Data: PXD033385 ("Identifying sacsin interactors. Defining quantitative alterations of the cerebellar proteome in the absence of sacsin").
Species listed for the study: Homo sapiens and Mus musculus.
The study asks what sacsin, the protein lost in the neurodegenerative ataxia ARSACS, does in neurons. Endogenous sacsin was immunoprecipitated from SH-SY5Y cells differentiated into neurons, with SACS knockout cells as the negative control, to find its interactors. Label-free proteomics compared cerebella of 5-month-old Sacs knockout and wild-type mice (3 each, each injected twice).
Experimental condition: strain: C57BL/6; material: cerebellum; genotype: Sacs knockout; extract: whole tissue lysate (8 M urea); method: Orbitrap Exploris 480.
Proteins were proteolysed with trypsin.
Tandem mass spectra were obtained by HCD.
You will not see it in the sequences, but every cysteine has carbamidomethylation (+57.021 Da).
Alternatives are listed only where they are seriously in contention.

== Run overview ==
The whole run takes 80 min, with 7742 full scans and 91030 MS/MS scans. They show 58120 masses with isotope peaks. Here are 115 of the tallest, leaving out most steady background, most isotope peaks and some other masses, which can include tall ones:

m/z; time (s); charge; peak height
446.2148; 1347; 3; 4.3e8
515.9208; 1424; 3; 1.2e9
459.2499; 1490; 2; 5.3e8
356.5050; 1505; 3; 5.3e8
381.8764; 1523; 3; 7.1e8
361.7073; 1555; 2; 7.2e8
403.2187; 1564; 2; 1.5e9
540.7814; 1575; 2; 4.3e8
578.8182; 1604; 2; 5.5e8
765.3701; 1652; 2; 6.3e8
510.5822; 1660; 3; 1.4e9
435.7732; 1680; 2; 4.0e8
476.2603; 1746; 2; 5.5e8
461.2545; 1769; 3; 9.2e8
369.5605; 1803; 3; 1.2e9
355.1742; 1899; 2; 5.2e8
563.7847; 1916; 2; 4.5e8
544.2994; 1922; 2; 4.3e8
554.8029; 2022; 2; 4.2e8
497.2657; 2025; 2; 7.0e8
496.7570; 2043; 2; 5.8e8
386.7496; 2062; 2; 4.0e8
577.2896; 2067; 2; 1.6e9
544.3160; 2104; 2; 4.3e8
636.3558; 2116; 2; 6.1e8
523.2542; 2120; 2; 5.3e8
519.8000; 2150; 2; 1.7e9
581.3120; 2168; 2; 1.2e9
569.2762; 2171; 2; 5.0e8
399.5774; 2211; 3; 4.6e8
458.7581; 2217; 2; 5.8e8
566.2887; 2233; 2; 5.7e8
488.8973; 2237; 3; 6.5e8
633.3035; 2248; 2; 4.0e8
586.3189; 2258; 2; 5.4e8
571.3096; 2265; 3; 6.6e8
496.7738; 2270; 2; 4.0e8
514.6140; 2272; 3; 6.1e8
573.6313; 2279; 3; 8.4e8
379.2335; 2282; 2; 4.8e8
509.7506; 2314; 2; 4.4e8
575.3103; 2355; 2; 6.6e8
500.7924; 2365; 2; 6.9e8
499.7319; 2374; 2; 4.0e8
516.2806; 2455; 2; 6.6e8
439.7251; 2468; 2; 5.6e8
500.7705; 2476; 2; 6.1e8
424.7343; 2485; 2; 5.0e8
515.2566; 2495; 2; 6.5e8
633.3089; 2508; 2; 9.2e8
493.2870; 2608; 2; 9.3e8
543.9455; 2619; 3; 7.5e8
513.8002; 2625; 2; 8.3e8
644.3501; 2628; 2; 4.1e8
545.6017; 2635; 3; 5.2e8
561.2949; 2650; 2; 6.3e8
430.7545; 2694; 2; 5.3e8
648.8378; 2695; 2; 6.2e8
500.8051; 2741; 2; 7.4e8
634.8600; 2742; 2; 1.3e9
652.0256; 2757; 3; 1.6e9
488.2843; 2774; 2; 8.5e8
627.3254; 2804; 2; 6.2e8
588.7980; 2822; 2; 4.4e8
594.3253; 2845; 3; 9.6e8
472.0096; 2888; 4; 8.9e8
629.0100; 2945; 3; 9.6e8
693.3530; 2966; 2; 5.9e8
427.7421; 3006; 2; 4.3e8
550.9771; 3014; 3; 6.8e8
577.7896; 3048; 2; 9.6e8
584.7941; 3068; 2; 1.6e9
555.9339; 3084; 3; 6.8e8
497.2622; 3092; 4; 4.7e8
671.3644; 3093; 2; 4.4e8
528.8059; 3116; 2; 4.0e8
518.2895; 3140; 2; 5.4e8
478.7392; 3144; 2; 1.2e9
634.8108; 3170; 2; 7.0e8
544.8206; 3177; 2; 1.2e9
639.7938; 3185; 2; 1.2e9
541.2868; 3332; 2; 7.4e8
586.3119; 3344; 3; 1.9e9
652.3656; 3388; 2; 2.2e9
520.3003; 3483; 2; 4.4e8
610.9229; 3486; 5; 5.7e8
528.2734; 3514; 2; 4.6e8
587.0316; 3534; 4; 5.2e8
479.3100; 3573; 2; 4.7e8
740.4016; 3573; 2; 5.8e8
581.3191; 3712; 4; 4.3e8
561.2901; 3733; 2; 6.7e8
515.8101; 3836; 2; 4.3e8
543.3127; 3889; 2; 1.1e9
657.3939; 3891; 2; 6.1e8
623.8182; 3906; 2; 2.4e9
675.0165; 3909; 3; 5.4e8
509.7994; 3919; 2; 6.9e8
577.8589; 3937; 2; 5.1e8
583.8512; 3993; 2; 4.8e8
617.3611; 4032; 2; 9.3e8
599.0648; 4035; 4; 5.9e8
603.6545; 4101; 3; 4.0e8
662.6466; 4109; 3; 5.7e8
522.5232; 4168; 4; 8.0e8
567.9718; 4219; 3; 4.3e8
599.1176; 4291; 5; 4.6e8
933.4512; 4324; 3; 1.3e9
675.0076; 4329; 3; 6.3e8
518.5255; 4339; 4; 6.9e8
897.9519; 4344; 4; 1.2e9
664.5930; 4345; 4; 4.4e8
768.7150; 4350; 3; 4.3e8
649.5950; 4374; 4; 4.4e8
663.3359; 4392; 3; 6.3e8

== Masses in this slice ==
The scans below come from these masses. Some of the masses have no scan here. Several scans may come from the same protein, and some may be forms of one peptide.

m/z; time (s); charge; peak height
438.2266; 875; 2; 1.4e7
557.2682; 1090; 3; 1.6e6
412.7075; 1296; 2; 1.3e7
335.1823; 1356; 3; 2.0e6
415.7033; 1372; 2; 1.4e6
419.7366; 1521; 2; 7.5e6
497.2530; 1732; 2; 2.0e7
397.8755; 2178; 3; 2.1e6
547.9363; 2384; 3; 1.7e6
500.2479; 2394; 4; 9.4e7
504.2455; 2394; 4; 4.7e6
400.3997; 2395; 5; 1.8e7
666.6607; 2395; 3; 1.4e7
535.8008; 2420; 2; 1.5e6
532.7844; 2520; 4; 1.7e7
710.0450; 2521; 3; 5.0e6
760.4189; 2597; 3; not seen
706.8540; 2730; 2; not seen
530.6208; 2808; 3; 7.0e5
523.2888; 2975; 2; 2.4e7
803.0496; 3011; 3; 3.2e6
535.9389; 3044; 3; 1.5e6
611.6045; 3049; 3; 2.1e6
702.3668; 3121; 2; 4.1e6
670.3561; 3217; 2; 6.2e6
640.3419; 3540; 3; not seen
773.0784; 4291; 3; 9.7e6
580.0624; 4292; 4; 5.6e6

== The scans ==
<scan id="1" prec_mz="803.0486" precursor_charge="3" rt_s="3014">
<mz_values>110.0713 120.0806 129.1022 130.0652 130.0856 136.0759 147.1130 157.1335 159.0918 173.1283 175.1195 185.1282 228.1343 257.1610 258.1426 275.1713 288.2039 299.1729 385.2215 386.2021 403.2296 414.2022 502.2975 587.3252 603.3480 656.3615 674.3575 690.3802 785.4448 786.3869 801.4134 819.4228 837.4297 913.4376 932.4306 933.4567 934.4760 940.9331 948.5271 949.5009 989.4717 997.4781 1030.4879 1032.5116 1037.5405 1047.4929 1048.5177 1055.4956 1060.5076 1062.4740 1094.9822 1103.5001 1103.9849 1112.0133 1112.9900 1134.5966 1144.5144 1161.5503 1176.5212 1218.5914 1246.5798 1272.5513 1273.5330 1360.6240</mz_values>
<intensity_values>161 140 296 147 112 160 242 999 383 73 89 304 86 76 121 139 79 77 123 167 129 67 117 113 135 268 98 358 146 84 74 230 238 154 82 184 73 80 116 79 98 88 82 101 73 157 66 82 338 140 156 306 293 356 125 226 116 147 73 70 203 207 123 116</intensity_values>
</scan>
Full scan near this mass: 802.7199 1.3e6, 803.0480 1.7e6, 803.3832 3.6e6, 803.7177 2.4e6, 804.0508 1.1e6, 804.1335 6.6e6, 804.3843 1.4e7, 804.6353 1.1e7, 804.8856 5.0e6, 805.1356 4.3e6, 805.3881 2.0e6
Candidates:
1) AINDLDRDFWNNNESTVQQK | firm
Labelled peaks:
120.0806 → Imm-F
129.1022 → y1-H2O+
130.0856 → y1-NH3+
147.1130 → y1+
157.1335 → a2+
159.0918 → Imm-W
185.1282 → b2+
228.1343 → internal-IN
257.1610 → y2-H2O+
258.1426 → y2-NH3+
275.1713 → y2+
299.1729 → b3+
385.2215 → y3-H2O+
386.2021 → y3-NH3+
403.2296 → y3+
414.2022 → b4+
502.2975 → y4+
603.3480 → y5+
690.3802 → y6+
801.4134 → y7-H2O+
819.4228 → y7+
913.4376 → b8+
932.4306 → y15-NH3++
933.4567 → y8+
940.9331 → y15++
997.4781 → y16++
1030.4879 → y9-NH3+
1032.5116 → a9+
1047.4929 → y9+
1060.5076 → b9+
1103.5001 → y18-NH3++
1112.0133 → y18++
1144.5144 → y10-NH3+
1161.5503 → y10+
1218.5914 → a10+
1246.5798 → b10+
1360.6240 → b11+

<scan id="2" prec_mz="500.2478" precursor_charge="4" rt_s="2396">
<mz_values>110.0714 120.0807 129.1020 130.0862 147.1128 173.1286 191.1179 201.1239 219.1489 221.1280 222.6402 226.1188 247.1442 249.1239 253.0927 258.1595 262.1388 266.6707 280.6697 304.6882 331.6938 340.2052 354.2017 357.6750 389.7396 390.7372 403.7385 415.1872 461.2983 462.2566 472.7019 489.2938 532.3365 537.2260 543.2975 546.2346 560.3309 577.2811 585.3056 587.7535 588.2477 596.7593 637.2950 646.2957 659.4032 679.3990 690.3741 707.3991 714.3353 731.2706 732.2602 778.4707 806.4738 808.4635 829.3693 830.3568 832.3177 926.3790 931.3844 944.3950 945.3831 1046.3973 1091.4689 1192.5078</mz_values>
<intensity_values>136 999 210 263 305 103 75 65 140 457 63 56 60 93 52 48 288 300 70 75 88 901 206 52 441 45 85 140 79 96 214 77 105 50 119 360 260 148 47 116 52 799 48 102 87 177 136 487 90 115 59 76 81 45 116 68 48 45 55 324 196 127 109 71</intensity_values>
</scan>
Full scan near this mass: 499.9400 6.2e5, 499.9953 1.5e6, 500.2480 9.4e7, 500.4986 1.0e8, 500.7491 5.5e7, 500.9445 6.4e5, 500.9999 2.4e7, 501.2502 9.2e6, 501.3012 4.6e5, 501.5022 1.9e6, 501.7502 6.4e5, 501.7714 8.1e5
Candidates:
1) KRGFAFVTFDDHDTVDK | firm
Labelled peaks:
110.0714 → Imm-H
120.0807 → Imm-F
129.1020 → y1-H2O+
130.0862 → y1-NH3+
147.1128 → y1+
173.1286 → internal-VT-CO
201.1239 → internal-VT
219.1489 → internal-FV-CO
221.1280 → internal-TF-CO
247.1442 → internal-FV
249.1239 → internal-TF
253.0927 → internal-DH
262.1388 → y2+
280.6697 → b5++
354.2017 → b6++
357.6750 → y6++
403.7385 → b7++
415.1872 → y7++
461.2983 → a4+
462.2566 → y4+
472.7019 → y8++
489.2938 → b4+
532.3365 → a5+
537.2260 → y9-H2O++
543.2975 → b5-NH3+
546.2346 → y9++
560.3309 → b5+
577.2811 → y5+
585.3056 → b10++
587.7535 → y10-H2O++
588.2477 → y10-NH3++
596.7593 → y10++
637.2950 → y11-H2O++
646.2957 → y11++
690.3741 → b6-NH3+
707.3991 → b6+
714.3353 → y6+
778.4707 → a7+
806.4738 → b7+
829.3693 → y7+
926.3790 → y8-H2O+
944.3950 → y8+
1091.4689 → y9+
1192.5078 → y10+

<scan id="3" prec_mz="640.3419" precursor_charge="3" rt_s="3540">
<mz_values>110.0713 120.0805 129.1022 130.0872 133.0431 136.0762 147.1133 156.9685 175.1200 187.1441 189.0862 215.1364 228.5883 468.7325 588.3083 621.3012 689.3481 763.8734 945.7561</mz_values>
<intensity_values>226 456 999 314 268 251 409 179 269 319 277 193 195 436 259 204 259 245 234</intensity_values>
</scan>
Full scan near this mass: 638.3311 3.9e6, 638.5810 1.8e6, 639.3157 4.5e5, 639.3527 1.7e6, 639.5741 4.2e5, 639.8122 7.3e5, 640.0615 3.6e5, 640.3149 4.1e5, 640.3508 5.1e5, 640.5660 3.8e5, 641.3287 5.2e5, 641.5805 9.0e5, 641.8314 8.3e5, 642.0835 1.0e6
Candidates: not identified

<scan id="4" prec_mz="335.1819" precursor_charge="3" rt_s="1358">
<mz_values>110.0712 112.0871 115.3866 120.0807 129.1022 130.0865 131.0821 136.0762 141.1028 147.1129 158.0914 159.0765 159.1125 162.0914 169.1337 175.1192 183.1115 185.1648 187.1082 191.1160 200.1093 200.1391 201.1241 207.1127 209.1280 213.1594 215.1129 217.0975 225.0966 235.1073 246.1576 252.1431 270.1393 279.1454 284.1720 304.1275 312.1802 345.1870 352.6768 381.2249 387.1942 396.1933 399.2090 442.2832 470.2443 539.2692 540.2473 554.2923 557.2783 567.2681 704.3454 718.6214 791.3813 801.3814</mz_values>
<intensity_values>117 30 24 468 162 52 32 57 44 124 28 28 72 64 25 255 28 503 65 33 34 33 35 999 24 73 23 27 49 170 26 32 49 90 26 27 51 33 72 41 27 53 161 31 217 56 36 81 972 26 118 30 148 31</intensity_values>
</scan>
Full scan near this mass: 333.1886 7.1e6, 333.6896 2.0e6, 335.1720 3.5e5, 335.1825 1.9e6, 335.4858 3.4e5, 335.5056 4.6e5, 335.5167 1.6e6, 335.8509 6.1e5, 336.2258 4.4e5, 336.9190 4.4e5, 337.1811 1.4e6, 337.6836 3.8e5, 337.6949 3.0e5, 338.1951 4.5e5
Candidates:
1) LVSFSASHR | firm
Labelled peaks:
110.0712 → Imm-H
112.0871 → Imm-R-NH3
120.0807 → Imm-F
131.0821 → internal-SA-CO
158.0914 → y1-NH3+
159.0765 → internal-SA
159.1125 → internal-VS-CO
175.1192 → y1+
185.1648 → a2+
187.1082 → internal-VS
200.1093 → y3++
207.1127 → internal-SF-CO
213.1594 → b2+
217.0975 → internal-SF-H2O
225.0966 → internal-SH
235.1073 → internal-SF
270.1393 → y5-H2O++
279.1454 → y5++
312.1802 → y2+
352.6768 → y6++
387.1942 → y7-H2O++
396.1933 → y7++
399.2090 → y3+
470.2443 → y4+
539.2692 → y5-H2O+
540.2473 → y5-NH3+
557.2783 → y5+
704.3454 → y6+
791.3813 → y7+

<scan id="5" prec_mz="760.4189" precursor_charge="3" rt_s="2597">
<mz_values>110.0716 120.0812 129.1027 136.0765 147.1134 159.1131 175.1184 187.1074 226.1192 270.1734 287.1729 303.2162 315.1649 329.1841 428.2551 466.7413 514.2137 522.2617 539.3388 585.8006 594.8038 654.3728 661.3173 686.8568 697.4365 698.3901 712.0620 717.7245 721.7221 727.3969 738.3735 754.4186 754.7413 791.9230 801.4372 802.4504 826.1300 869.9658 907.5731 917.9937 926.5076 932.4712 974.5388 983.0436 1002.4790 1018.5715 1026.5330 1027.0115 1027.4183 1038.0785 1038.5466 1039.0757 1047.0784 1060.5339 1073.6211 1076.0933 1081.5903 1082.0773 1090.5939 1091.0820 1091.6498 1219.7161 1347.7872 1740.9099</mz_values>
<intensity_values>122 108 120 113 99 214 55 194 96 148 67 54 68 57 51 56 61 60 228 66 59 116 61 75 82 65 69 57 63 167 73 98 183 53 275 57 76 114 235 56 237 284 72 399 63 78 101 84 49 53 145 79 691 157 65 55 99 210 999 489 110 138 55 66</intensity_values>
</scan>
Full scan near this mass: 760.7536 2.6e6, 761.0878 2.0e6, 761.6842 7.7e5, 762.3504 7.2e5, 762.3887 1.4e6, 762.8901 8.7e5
Candidates:
1) VSGALIRPLPSQQMFDHVRK | firm
Labelled peaks:
110.0716 → Imm-H
120.0812 → Imm-F
129.1027 → y1-H2O+
147.1134 → y1+
159.1131 → a2+
187.1074 → b2+
226.1192 → b3-H2O+
270.1734 → y4++
287.1729 → a4+
303.2162 → y2+
315.1649 → b4+
329.1841 → internal-SGAL
428.2551 → b5+
466.7413 → y7++
522.2617 → y8-NH3++
539.3388 → y4+
585.8006 → y9-H2O++
594.8038 → y9++
654.3728 → y5+
686.8568 → y11++
697.4365 → b7+
698.3901 → y18+++
727.3969 → y19+++
754.4186 → p-H2O+++
754.7413 → p-NH3+++
791.9230 → y13++
801.4372 → y6+
869.9658 → y14++
907.5731 → b9+
917.9937 → y15-NH3++
926.5076 → y15++
932.4712 → y7+
974.5388 → y16-NH3++
983.0436 → y16++
1018.5715 → y17++
1038.0785 → y18-H2O++
1038.5466 → y18-NH3++
1047.0784 → y18++
1060.5339 → y8+
1081.5903 → y19-H2O++
1082.0773 → y19-NH3++
1090.5939 → y19++
1091.6498 → b11+
1219.7161 → b12+
1347.7872 → b13+
1740.9099 → b16+

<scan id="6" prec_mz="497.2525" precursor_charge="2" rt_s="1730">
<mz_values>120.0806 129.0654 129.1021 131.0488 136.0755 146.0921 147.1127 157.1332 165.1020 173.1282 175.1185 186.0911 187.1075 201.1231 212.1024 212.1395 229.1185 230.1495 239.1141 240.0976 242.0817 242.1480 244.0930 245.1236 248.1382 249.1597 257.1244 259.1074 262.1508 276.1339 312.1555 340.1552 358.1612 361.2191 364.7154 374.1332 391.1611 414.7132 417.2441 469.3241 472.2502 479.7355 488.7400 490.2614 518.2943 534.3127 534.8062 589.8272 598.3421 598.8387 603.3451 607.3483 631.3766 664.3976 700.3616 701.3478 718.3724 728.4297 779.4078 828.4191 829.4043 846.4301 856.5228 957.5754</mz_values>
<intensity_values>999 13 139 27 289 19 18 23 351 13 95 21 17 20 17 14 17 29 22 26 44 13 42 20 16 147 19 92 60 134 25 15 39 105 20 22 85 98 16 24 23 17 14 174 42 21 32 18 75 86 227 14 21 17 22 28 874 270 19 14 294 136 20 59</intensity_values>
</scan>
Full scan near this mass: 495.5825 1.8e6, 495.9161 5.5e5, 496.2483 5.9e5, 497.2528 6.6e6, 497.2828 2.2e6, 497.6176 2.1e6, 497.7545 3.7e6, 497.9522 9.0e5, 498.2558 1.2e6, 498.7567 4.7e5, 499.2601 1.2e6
Candidates:
1) FQDIEVSR | firm
Labelled peaks:
120.0806 → Imm-F
175.1185 → y1+
187.1075 → internal-VS
201.1231 → internal-DI-CO
229.1185 → internal-DI
244.0930 → internal-QD
245.1236 → y2-NH3+
248.1382 → a2+
259.1074 → b2-NH3+
262.1508 → y2+
276.1339 → b2+
358.1612 → internal-DIE
361.2191 → y3+
374.1332 → b3-NH3+
391.1611 → b3+
414.7132 → y7-H2O++
472.2502 → y4-H2O+
488.7400 → p-NH3++
490.2614 → y4+
603.3451 → y5+
700.3616 → y6-H2O+
701.3478 → y6-NH3+
718.3724 → y6+
828.4191 → y7-H2O+
829.4043 → y7-NH3+
846.4301 → y7+
Probable co-eluting peptide: YIQQTKPLTLER (3+, m/z 497.28): y3+ 417.2441, y4+ 518.2943, y5+ 631.3766, y6+ 728.4297, y7+ 856.5228, y8+ 957.5754

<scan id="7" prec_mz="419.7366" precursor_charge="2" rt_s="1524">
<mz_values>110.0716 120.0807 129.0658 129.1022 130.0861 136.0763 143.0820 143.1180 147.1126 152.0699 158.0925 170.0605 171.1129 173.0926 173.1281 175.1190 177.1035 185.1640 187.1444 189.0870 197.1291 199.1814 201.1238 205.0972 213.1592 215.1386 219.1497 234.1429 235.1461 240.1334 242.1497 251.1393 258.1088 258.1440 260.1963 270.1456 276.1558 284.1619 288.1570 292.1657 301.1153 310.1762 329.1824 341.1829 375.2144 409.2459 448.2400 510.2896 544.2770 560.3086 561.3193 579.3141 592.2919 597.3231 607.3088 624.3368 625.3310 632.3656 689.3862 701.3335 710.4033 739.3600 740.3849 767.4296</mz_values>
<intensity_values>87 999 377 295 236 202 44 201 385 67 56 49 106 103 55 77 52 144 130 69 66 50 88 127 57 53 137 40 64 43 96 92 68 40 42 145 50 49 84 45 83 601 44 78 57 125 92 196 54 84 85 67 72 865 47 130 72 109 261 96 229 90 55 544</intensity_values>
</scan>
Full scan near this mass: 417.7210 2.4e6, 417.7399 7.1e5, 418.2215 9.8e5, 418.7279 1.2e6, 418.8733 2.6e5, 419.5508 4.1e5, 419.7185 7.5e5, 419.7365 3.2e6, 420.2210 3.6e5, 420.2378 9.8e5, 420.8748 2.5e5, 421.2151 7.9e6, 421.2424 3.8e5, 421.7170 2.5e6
Candidates:
1) AGLSTVYK | firm
Labelled peaks:
129.0658 → b2+
129.1022 → y1-H2O+
130.0861 → y1-NH3+
136.0763 → Imm-Y
143.1180 → internal-GL-CO
147.1126 → y1+
171.1129 → internal-GL
173.1281 → internal-LS-CO
189.0870 → internal-ST
201.1238 → internal-LS
240.1334 → internal-GLS-H2O
242.1497 → b3+
258.1440 → internal-GLS
270.1456 → internal-STV-H2O
288.1570 → internal-STV
292.1657 → y2-H2O+
310.1762 → y2+
329.1824 → b4+
375.2144 → y7-H2O++
409.2459 → y3+
510.2896 → y4+
579.3141 → y5-H2O+
597.3231 → y5+
710.4033 → y6+
767.4296 → y7+

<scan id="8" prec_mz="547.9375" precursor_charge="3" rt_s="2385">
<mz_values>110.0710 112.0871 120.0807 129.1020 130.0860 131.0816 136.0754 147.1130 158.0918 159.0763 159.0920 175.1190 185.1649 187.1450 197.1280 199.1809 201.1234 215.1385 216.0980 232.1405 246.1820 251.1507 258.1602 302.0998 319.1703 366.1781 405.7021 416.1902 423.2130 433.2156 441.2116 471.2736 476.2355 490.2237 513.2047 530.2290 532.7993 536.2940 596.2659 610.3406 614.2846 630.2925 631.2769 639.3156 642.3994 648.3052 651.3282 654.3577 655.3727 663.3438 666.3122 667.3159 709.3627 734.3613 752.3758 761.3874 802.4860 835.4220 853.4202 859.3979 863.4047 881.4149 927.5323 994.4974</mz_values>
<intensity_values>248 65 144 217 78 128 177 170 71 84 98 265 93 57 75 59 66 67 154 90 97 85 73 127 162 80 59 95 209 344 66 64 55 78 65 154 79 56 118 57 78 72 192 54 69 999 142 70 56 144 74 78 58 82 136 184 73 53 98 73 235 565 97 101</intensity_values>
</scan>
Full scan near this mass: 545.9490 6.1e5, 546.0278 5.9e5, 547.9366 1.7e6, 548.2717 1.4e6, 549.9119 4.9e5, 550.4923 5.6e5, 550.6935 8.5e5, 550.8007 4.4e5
Candidates:
1) WVHLDTEITNNSGR | firm
Labelled peaks:
110.0710 → Imm-H
112.0871 → Imm-R-NH3
158.0918 → y1-NH3+
159.0920 → Imm-W
175.1190 → y1+
187.1450 → internal-IT-CO
197.1280 → internal-IT-H2O
215.1385 → internal-IT
216.0980 → internal-TN
232.1405 → y2+
251.1507 → internal-HL
258.1602 → a2+
319.1703 → y3+
366.1781 → internal-HLD
416.1902 → y4-NH3+
423.2130 → b3+
433.2156 → y4+
441.2116 → b7++
530.2290 → y5-NH3+
536.2940 → b4+
630.2925 → y6-H2O+
631.2769 → y6-NH3+
648.3052 → y6+
651.3282 → b5+
752.3758 → b6+
761.3874 → y7+
853.4202 → a7+
863.4047 → b7-H2O+
881.4149 → b7+
994.4974 → b8+

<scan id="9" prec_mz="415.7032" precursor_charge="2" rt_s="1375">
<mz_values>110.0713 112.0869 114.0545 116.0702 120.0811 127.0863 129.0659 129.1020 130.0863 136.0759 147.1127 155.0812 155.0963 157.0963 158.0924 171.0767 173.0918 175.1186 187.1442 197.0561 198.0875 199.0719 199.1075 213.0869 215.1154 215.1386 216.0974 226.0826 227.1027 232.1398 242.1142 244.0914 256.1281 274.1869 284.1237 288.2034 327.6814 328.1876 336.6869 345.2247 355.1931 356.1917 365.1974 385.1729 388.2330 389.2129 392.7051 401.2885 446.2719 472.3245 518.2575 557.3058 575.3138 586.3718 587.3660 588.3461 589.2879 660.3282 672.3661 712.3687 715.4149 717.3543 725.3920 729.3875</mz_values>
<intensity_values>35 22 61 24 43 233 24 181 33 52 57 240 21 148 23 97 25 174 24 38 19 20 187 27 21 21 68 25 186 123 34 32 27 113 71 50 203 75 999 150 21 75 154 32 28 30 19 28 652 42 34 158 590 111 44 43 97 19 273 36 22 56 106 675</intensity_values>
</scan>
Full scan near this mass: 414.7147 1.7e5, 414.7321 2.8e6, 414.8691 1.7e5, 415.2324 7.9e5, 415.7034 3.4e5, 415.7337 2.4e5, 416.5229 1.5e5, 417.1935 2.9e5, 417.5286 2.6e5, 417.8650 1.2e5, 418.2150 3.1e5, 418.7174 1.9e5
Candidates:
1) [Acetyl]-AGAAEDVR | good
Labelled peaks:
112.0869 → Imm-R-NH3
114.0545 → b1+
158.0924 → y1-NH3+
171.0767 → b2+
175.1186 → y1+
242.1142 → b3+
274.1869 → y2+
389.2129 → y3+
518.2575 → y4+
589.2879 → y5+
660.3282 → y6+
717.3543 → y7+

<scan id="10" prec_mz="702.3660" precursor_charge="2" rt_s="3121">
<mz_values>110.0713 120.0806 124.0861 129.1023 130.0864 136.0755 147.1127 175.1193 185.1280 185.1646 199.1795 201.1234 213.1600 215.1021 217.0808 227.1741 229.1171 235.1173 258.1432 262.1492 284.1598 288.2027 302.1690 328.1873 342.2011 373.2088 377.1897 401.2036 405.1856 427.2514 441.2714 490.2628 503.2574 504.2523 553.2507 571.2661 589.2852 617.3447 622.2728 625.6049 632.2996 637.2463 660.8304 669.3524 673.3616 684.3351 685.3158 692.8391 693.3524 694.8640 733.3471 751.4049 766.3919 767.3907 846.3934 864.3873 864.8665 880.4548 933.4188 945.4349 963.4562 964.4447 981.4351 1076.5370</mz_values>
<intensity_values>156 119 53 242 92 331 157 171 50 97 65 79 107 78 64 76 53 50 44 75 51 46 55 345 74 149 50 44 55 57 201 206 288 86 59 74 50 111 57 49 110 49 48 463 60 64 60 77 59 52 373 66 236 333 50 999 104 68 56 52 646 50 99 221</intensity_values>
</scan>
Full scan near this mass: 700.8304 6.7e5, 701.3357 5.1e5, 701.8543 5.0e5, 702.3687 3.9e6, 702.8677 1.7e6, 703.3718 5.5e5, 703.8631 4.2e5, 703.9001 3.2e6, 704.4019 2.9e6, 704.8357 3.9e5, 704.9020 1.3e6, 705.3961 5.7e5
Candidates:
1) VDILVMTEPSSGR | firm
Labelled peaks:
175.1193 → y1+
185.1646 → internal-LV-CO
199.1795 → internal-IL-CO
201.1234 → internal-DI-CO
213.1600 → internal-LV
215.1021 → b2+
227.1741 → internal-IL
229.1171 → internal-DI
328.1873 → b3+
342.2011 → internal-DIL
441.2714 → b4+
503.2574 → y5+
632.2996 → y6+
693.3524 → p-H2O++
733.3471 → y7+
864.3873 → y8+
963.4562 → y9+
1076.5370 → y10+

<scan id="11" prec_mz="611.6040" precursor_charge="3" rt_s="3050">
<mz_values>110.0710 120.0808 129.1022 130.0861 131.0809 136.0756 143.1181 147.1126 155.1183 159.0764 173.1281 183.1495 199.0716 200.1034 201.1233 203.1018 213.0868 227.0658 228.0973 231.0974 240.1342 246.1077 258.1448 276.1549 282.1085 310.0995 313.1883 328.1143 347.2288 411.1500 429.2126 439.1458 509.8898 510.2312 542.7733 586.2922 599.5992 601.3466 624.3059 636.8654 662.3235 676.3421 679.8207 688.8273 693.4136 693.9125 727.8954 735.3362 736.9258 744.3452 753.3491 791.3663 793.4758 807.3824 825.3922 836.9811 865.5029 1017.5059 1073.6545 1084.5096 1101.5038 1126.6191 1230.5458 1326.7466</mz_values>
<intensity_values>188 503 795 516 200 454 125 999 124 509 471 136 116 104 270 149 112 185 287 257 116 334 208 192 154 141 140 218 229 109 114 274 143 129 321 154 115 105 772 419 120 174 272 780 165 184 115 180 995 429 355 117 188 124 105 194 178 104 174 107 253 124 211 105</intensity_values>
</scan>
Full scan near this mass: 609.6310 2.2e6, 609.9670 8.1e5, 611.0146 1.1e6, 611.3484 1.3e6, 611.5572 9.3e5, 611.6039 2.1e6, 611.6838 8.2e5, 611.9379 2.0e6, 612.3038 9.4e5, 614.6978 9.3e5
Candidates:
1) [Glu->pyro-Glu]-EDTEEYNLRDYFEK | fair
Labelled peaks:
120.0808 → Imm-F
129.1022 → y1-H2O+
130.0861 → y1-NH3+
136.0756 → Imm-Y
147.1126 → y1+
199.0716 → a2+
203.1018 → internal-TE-CO
213.0868 → internal-TE-H2O
227.0658 → b2+
231.0974 → internal-TE
258.1448 → y2-H2O+
276.1549 → y2+
310.0995 → b3-H2O+
328.1143 → b3+
429.2126 → y6++
439.1458 → b4-H2O+
542.7733 → y8++
586.2922 → y4+
624.3059 → y9++
679.8207 → y10-H2O++
688.8273 → y10++
744.3452 → y11-H2O++
753.3491 → y11++

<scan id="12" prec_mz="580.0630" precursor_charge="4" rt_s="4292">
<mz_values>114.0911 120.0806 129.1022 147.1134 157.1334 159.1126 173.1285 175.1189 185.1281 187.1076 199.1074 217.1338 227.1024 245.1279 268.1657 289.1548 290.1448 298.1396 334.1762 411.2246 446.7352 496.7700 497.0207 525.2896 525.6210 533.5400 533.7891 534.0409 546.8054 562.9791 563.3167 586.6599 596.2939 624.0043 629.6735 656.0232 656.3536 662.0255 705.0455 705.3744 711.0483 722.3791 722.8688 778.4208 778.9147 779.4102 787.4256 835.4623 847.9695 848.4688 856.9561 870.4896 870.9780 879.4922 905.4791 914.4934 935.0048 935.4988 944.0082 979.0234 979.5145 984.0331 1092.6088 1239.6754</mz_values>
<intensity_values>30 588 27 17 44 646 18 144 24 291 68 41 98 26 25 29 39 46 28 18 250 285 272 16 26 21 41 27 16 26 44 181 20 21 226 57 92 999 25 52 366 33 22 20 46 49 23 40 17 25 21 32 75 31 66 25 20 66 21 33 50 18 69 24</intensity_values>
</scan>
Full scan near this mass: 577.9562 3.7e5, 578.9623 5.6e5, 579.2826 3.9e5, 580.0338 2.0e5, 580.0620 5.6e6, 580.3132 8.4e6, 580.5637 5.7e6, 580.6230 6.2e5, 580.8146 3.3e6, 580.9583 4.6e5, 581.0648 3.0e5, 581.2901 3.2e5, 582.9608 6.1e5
Candidates:
1) SVFPEAIIIRPSDIFGREDR | firm
Labelled peaks:
120.0806 → Imm-F
157.1334 → internal-AI-CO
159.1126 → a2+
175.1189 → y1+
185.1281 → internal-AI
187.1076 → b2+
199.1074 → internal-PE-CO
217.1338 → internal-FP-CO
227.1024 → internal-PE
245.1279 → internal-FP
290.1448 → y2+
298.1396 → internal-PEA
334.1762 → b3+
411.2246 → internal-PEAI
446.7352 → y7++
496.7700 → y17++++
497.0207 → y17++++ 13C
525.2896 → y13+++
525.6210 → y13+++ 13C
533.5400 → y18++++
533.7891 → y18++++ 13C
534.0409 → y18++++ 13C2
562.9791 → y14+++
563.3167 → y14+++ 13C
586.6599 → y15+++
596.2939 → y10++
629.6735 → y16+++
662.0255 → y17+++
711.0483 → y18+++
778.4208 → y13-H2O++
778.9147 → y13-NH3++
779.4102 → y13-NH3++ 13C
787.4256 → y13++
835.4623 → y14-NH3++
870.9780 → y15-NH3++
879.4922 → y15++
935.0048 → y16-H2O++
935.4988 → y16-NH3++
944.0082 → y16++

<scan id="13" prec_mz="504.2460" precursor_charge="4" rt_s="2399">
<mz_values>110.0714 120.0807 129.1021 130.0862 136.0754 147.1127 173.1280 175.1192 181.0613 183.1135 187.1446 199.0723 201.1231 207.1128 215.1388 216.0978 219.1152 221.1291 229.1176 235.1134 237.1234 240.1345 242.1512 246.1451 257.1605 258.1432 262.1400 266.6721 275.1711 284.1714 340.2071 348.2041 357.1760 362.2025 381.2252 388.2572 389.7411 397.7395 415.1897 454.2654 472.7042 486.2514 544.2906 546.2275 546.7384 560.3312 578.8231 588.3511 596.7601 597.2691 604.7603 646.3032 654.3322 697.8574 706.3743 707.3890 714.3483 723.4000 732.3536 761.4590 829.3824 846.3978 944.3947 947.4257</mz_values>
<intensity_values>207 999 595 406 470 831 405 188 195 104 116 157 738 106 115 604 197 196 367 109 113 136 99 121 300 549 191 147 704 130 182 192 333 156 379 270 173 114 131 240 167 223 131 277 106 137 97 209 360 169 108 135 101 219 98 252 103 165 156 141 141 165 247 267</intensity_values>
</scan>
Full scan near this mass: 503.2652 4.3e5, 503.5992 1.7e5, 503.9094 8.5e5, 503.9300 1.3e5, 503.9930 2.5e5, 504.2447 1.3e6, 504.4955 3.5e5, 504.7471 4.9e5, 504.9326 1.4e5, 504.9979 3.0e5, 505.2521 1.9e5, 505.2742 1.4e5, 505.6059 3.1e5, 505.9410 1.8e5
Candidates: no peptide assigned

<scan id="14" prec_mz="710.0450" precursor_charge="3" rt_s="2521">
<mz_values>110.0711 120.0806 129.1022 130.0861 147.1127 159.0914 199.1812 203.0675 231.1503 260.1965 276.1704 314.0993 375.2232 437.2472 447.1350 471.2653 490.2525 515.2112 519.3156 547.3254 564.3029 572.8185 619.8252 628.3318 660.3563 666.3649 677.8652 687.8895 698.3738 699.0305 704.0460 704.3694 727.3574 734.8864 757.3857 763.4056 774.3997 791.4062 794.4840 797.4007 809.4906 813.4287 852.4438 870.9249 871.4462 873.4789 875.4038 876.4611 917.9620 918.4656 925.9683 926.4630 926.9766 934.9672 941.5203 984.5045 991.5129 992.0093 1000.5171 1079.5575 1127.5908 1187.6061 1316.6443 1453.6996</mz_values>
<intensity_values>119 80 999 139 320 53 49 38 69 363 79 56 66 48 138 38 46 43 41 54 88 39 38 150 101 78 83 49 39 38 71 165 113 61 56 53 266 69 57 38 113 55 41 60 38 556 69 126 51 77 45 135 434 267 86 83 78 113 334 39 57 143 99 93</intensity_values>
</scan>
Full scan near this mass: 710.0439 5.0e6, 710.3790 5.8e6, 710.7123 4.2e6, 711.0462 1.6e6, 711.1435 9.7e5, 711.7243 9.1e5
Candidates:
1) KFTGIKHEWQVNGLDDIK | firm
Labelled peaks:
110.0711 → Imm-H
120.0806 → Imm-F
129.1022 → y1-H2O+
130.0861 → y1-NH3+
147.1127 → y1+
159.0914 → Imm-W
260.1965 → y2+
276.1704 → b2+
375.2232 → y3+
471.2653 → b8++
490.2525 → y4+
547.3254 → b5+
564.3029 → b9++
619.8252 → b10-NH3++
628.3318 → b10++
660.3563 → y6+
677.8652 → b11++
704.0460 → p-H2O+++
704.3694 → p-NH3+++
727.3574 → y12++
734.8864 → b12++
763.4056 → b13++
774.3997 → y7+
791.4062 → y13++
873.4789 → y8+
876.4611 → y15++
918.4656 → y16-NH3++
925.9683 → b16-H2O++
926.4630 → b16-NH3++
926.9766 → y16++
934.9672 → b16++
941.5203 → b8+
984.5045 → y9-NH3+
991.5129 → b17++
992.0093 → y17-NH3++
1000.5171 → y17++
1127.5908 → b9+
1187.6061 → y10+
1316.6443 → y11+
1453.6996 → y12+

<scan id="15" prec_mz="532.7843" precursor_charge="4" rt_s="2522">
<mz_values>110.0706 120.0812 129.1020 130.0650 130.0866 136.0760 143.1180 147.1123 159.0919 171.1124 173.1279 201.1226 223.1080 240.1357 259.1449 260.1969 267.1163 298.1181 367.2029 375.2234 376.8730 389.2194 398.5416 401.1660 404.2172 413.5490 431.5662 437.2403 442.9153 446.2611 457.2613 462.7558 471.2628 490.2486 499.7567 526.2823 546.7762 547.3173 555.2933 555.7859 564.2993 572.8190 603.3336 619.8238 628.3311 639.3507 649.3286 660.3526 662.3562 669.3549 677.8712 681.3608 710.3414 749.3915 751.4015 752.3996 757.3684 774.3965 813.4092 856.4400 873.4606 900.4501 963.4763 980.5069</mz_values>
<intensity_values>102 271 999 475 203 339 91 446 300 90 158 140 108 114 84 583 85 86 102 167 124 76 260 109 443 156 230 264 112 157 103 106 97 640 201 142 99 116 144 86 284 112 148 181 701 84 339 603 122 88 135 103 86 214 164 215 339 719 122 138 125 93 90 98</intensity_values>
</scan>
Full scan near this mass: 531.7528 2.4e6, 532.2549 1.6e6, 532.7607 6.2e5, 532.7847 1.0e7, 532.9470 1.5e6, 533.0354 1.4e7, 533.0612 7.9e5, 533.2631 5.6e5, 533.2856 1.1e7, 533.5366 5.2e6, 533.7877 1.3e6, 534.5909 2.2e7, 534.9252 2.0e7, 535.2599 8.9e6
Same neutral mass as scan 14, at another charge and at about the same time. The peaks in common include that scan's b11++, y1+, y2+, y3+, y4+, y6+, y7+ and y8+.
Candidates:
1) KFTGIKHEWQVNGLDDIK | firm
Labelled peaks:
110.0706 → Imm-H
120.0812 → Imm-F
129.1020 → y1-H2O+
130.0866 → y1-NH3+
143.1180 → internal-GI-CO
147.1123 → y1+
159.0919 → Imm-W
171.1124 → internal-GI
259.1449 → b2-NH3+
260.1969 → y2+
375.2234 → y3+
401.1660 → internal-GLDD
437.2403 → y8++
462.7558 → b8-NH3++
471.2628 → b8++
490.2486 → y4+
547.3173 → b5+
555.2933 → b9-H2O++
555.7859 → b9-NH3++
564.2993 → b9++
603.3336 → y5+
619.8238 → b10-NH3++
628.3311 → b10++
660.3526 → y6+
669.3549 → b11-NH3++
677.8712 → b11++
757.3684 → y7-NH3+
774.3965 → y7+
856.4400 → y8-NH3+
873.4606 → y8+

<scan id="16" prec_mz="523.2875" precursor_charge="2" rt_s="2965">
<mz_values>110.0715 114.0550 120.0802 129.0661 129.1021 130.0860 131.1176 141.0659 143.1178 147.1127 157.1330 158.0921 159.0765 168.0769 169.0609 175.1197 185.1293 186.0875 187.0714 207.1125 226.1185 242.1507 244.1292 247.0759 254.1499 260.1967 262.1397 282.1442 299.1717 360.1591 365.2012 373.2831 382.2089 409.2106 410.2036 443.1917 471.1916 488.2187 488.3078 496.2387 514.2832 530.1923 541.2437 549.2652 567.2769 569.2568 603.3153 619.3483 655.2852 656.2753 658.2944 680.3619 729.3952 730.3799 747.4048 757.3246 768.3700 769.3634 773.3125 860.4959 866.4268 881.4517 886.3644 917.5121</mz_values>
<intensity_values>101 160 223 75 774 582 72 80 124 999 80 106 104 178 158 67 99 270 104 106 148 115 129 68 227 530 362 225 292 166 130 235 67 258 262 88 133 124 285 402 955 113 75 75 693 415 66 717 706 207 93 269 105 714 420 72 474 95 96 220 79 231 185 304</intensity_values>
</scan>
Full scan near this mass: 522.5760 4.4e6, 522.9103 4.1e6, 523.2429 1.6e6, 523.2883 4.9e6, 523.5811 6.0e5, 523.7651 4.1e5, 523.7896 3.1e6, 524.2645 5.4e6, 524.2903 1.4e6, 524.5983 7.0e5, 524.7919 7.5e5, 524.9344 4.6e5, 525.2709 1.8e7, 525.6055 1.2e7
Candidates:
1) QGLQMDILK | firm
Labelled peaks:
129.1021 → y1-H2O+
130.0860 → y1-NH3+
147.1127 → y1+
158.0921 → a2+
168.0769 → b2-H2O+
169.0609 → b2-NH3+
186.0875 → b2+
242.1507 → internal-LQ
247.0759 → internal-MD
260.1967 → y2+
282.1442 → b3-NH3+
299.1717 → b3+
360.1591 → internal-MDI
365.2012 → y6-H2O++
373.2831 → y3+
410.2036 → b4-NH3+
488.2187 → internal-LQMD
488.3078 → y4+
514.2832 → p-H2O++
541.2437 → b5-NH3+
619.3483 → y5+
655.2852 → b6-H2O+
656.2753 → b6-NH3+
729.3952 → y6-H2O+
730.3799 → y6-NH3+
747.4048 → y6+
768.3700 → b7-H2O+
860.4959 → y7+
881.4517 → b8-H2O+
917.5121 → y8+

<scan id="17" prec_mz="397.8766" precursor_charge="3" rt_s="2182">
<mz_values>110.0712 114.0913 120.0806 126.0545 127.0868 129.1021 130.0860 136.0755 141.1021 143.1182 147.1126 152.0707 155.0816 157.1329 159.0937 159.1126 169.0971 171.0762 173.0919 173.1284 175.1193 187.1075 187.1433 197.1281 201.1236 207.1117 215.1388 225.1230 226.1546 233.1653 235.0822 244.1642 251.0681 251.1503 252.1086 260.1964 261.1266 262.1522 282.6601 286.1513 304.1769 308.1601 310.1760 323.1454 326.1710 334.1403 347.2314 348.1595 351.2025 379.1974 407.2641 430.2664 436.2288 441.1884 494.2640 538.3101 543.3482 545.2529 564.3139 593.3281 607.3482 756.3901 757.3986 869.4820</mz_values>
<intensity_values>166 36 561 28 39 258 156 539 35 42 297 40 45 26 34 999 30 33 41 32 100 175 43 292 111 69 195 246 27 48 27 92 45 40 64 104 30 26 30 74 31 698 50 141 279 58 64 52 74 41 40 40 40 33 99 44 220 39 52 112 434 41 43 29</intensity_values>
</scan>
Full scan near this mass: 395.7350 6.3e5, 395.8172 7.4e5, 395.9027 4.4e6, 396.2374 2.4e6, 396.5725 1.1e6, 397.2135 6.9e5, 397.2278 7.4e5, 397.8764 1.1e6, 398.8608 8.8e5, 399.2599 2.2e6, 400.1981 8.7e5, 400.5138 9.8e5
Candidates:
1) ANHIYGEFLK | firm
Labelled peaks:
110.0712 → Imm-H
120.0806 → Imm-F
129.1021 → y1-H2O+
130.0860 → y1-NH3+
136.0755 → Imm-Y
147.1126 → y1+
260.1964 → y2+
323.1454 → b3+
334.1403 → internal-GEF
407.2641 → y3+
436.2288 → b4+
593.3281 → y5+
756.3901 → y6+
869.4820 → y7+

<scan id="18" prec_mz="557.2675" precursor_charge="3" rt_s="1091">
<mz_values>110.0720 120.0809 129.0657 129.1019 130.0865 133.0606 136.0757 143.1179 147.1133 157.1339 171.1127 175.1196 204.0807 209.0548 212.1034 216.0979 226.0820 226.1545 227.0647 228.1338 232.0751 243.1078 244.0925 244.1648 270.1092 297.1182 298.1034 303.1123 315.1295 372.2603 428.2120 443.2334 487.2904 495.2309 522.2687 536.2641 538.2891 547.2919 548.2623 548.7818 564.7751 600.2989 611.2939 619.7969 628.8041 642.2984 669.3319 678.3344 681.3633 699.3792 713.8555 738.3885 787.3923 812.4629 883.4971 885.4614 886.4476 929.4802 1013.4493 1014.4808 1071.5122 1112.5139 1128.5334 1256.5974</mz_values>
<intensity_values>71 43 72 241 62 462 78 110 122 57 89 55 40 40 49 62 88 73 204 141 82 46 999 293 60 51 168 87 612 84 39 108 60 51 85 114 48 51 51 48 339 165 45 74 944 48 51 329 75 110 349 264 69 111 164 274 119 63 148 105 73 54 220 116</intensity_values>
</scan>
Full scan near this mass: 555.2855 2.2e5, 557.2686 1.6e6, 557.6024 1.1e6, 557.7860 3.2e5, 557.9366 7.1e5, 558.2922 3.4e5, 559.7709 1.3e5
Candidates:
1) DQAVGAGGEFGGHDKPK | firm
Labelled peaks:
110.0720 → Imm-H
120.0809 → Imm-F
129.0657 → internal-GA
129.1019 → y1-H2O+
130.0865 → y1-NH3+
143.1179 → internal-AV-CO
147.1133 → y1+
171.1127 → internal-AV
216.0979 → a2+
226.0820 → b2-H2O+
226.1545 → y2-H2O+
227.0647 → b2-NH3+
228.1338 → internal-AVG
243.1078 → internal-GAGG
244.0925 → b2+
244.1648 → y2+
297.1182 → b3-H2O+
298.1034 → b3-NH3+
315.1295 → b3+
372.2603 → y3+
443.2334 → y8++
487.2904 → y4+
536.2641 → y10++
564.7751 → y11++
600.2989 → y12++
619.7969 → y13-H2O++
628.8041 → y13++
669.3319 → y14-H2O++
678.3344 → y14++
681.3633 → y6+
713.8555 → y15++
738.3885 → y7+
885.4614 → y8+
1014.4808 → y9+
1071.5122 → y10+
1128.5334 → y11+
1256.5974 → y13+

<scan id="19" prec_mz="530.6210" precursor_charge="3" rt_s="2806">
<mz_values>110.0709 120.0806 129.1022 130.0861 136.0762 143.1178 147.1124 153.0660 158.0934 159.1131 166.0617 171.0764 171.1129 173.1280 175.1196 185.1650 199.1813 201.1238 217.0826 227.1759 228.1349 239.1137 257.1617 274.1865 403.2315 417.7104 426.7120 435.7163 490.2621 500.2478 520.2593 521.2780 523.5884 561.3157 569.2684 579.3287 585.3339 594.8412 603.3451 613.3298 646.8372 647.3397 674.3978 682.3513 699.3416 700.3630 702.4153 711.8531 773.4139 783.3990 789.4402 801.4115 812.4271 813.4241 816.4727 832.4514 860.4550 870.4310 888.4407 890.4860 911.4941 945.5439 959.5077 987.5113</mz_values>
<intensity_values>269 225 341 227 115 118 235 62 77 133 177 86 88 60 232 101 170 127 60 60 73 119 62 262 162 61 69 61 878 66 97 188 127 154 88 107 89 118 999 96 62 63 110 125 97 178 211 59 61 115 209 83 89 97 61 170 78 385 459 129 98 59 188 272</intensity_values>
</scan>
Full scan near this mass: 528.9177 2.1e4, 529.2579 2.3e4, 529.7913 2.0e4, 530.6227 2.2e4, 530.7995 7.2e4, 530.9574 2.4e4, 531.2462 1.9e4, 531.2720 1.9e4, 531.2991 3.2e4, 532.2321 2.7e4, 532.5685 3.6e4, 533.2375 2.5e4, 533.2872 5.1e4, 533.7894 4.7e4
Candidates:
1) LDRDLSTSVLSEVR | firm
Labelled peaks:
158.0934 → y1-NH3+
175.1196 → y1+
201.1238 → a2+
217.0826 → internal-SE
257.1617 → y2-NH3+
274.1865 → y2+
403.2315 → y3+
435.7163 → b8-H2O++
490.2621 → y4+
500.2478 → b4+
585.3339 → y5-H2O+
603.3451 → y5+
613.3298 → b5+
682.3513 → b6-H2O+
700.3630 → b6+
702.4153 → y6+
773.4139 → a7+
783.3990 → b7-H2O+
789.4402 → y7+
801.4115 → b7+
870.4310 → b8-H2O+
888.4407 → b8+
890.4860 → y8+
959.5077 → y9-H2O+
987.5113 → b9+

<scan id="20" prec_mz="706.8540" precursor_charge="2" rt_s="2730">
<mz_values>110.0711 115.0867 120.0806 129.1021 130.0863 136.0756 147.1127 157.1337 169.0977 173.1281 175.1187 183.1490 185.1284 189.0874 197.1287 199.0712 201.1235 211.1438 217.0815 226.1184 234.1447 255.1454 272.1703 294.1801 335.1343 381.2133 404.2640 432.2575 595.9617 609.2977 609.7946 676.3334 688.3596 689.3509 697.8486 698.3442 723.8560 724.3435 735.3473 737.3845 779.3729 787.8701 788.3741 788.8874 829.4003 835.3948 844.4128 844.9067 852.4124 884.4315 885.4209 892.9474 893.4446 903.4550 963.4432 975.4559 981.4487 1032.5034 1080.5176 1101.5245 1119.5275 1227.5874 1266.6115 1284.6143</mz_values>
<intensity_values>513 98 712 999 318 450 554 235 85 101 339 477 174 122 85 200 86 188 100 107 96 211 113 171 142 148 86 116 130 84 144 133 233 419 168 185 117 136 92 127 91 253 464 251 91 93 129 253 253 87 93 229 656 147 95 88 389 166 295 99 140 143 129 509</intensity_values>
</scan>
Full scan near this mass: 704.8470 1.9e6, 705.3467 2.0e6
Candidates:
1) KGFVEDLNESFK | firm
Labelled peaks:
120.0806 → Imm-F
129.1021 → y1-H2O+
130.0863 → y1-NH3+
147.1127 → y1+
169.0977 → b2-NH3+
294.1801 → y2+
381.2133 → y3+
404.2640 → a4+
432.2575 → b4+
676.3334 → b6+
697.8486 → p-H2O++
698.3442 → p-NH3++
737.3845 → y6+
835.3948 → y7-NH3+
852.4124 → y7+
903.4550 → b8+
963.4432 → y8-H2O+
981.4487 → y8+
1032.5034 → b9+
1080.5176 → y9+
1101.5245 → b10-H2O+
1119.5275 → b10+
1227.5874 → y10+
1266.6115 → b11+
1284.6143 → y11+

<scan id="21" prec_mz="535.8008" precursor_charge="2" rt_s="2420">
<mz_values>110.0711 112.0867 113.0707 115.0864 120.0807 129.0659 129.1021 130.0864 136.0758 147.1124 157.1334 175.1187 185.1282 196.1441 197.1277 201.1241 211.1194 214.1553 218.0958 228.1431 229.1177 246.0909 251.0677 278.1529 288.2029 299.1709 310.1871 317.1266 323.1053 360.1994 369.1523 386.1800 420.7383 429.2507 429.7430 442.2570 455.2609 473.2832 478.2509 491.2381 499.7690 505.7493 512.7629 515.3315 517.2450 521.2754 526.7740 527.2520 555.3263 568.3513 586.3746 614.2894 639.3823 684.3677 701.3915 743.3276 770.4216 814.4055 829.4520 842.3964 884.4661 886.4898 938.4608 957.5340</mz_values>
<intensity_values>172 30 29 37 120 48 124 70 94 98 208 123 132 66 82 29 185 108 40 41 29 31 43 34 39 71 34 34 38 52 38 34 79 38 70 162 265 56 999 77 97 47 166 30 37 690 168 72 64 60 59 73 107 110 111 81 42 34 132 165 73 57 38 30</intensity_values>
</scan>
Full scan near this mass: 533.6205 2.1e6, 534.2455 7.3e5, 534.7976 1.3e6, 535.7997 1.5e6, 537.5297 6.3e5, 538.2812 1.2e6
Candidates:
1) QIQDLLANR | good
Labelled peaks:
112.0867 → Imm-R-NH3
175.1187 → y1+
214.1553 → a2+
360.1994 → y3+
473.2832 → y4+
684.3677 → y6-NH3+
701.3915 → y6+
829.4520 → y7+

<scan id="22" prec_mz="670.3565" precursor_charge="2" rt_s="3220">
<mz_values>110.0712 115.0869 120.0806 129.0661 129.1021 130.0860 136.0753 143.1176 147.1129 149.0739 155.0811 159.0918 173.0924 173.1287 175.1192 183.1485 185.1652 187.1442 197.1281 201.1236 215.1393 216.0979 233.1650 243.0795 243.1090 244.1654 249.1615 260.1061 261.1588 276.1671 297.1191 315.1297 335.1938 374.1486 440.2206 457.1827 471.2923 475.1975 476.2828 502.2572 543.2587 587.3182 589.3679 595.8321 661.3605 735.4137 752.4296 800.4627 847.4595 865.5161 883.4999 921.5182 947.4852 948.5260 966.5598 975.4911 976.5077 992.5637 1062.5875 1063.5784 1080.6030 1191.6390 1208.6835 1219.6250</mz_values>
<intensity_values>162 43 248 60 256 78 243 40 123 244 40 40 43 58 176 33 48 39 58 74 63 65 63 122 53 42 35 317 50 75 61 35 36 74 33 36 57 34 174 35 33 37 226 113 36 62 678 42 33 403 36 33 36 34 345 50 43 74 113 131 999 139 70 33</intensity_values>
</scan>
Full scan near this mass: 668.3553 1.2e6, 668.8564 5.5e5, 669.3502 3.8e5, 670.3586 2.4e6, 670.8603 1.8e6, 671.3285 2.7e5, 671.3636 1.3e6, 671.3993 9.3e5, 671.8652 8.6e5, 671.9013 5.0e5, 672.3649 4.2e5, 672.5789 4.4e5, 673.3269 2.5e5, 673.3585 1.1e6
Candidates:
1) MQNTLYLSLTR | firm
Labelled peaks:
136.0753 → Imm-Y
173.1287 → internal-LS-CO
175.1192 → y1+
187.1442 → internal-TL-CO
197.1281 → internal-TL-H2O
201.1236 → internal-LS
215.1393 → internal-TL
216.0979 → internal-NT
243.0795 → b2-NH3+
243.1090 → internal-QN
260.1061 → b2+
276.1671 → y2+
374.1486 → b3+
457.1827 → b4-H2O+
475.1975 → b4+
476.2828 → y4+
589.3679 → y5+
595.8321 → y10-H2O++
752.4296 → y6+
865.5161 → y7+
966.5598 → y8+
1062.5875 → y9-H2O+
1063.5784 → y9-NH3+
1080.6030 → y9+
1191.6390 → y10-NH3+

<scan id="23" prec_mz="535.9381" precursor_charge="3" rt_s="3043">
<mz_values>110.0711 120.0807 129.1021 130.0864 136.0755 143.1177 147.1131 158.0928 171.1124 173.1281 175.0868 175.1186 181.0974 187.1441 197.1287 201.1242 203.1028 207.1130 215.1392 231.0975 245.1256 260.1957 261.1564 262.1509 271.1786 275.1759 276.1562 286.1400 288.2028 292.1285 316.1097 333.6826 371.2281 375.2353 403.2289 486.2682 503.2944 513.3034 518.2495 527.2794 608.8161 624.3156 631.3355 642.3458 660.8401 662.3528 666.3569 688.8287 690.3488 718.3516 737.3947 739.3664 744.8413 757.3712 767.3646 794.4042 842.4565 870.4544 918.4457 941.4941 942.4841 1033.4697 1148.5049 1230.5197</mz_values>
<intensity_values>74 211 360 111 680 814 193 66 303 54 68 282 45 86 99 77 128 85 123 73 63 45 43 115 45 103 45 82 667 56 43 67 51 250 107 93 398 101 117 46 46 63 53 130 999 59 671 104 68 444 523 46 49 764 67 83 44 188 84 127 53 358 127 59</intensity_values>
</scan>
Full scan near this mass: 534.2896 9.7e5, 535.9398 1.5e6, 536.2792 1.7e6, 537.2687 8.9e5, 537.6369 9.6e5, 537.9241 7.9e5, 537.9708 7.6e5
Candidates:
1) AVDPMRAAYLDDLR | firm
Labelled peaks:
136.0755 → Imm-Y
143.1177 → a2+
158.0928 → y1-NH3+
171.1124 → b2+
175.1186 → y1+
271.1786 → y2-NH3+
286.1400 → b3+
288.2028 → y2+
403.2289 → y3+
518.2495 → y4+
631.3355 → y5+
660.8401 → y11++
718.3516 → y12++
794.4042 → y6+
Probable co-eluting peptide: KLEAAEDIAYQLSR (3+, m/z 536.29): y2+ 262.1509, b3+ 371.2281, y3+ 375.2353, y4+ 503.2944, b5+ 513.3034, b6+ 642.3458, y5+ 666.3569, y6+ 737.3947, b7+ 757.3712, b8+ 870.4544, b9+ 941.4941

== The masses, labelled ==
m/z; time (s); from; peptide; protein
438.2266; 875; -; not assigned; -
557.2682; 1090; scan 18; DQAVGAGGEFGGHDKPK; Slc32a1
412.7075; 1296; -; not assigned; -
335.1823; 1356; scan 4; LVSFSASHR; Pts
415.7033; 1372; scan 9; [Acetyl]-AGAAEDVR; Tsr2
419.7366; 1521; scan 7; AGLSTVYK; Lgi2
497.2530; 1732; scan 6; FQDIEVSR; Lgi2
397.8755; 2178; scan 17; ANHIYGEFLK; Pitpnm3
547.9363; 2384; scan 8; WVHLDTEITNNSGR; Pitpnm3
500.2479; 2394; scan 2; KRGFAFVTFDDHDTVDK; Hnrnpa3
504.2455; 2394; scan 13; not assigned; -
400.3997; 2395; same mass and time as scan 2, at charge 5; KRGFAFVTFDDHDTVDK; Hnrnpa3
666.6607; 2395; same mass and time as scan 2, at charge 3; KRGFAFVTFDDHDTVDK; Hnrnpa3
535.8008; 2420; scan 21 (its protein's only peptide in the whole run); QIQDLLANR; Tgfbrap1 (rests on one peptide)
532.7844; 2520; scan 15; KFTGIKHEWQVNGLDDIK; Cfl2
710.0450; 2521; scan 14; KFTGIKHEWQVNGLDDIK; Cfl2
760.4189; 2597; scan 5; VSGALIRPLPSQQMFDHVRK; Tmx3
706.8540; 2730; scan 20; KGFVEDLNESFK; Tmx3
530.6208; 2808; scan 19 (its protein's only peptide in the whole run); LDRDLSTSVLSEVR; Irgm1 (rests on one peptide)
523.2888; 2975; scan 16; QGLQMDILK; Slc32a1
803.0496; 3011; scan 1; AINDLDRDFWNNNESTVQQK; Syt7
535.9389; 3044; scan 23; AVDPMRAAYLDDLR; Rabggta
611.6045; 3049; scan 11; [Glu->pyro-Glu]-EDTEEYNLRDYFEK (uncertain); Hnrnpa3, if the peptide is right
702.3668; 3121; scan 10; VDILVMTEPSSGR; Pitpnm3
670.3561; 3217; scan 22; MQNTLYLSLTR; Lgi2
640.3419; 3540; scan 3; not assigned; -
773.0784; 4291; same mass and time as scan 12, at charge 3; SVFPEAIIIRPSDIFGREDR; Ndufa9
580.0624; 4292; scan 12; SVFPEAIIIRPSDIFGREDR; Ndufa9

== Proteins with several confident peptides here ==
- Scans 5 and 20: 2 peptides of Protein disulfide-isomerase TMX3 (Tmx3, Q8BXZ1). These scans cover residues 28-39 and 132-151 of its 456 residues.
- Scans 6, 7 and 22: 3 peptides of Leucine-rich repeat LGI family member 2 (Lgi2, Q8K4Z0). These scans cover residues 320-327, 353-360 and 433-443 of its 550 residues.
- Scans 8, 10 and 17: 3 peptides of Membrane-associated phosphatidylinositol transfer protein 3 (Pitpnm3, Q3UHE1). These scans cover residues 240-249 and 670-696 of its 974 residues.
- Scans 16 and 18: 2 peptides of Vesicular inhibitory amino acid transporter (Slc32a1, O35633). These scans cover residues 56-64 and 99-115 of its 525 residues.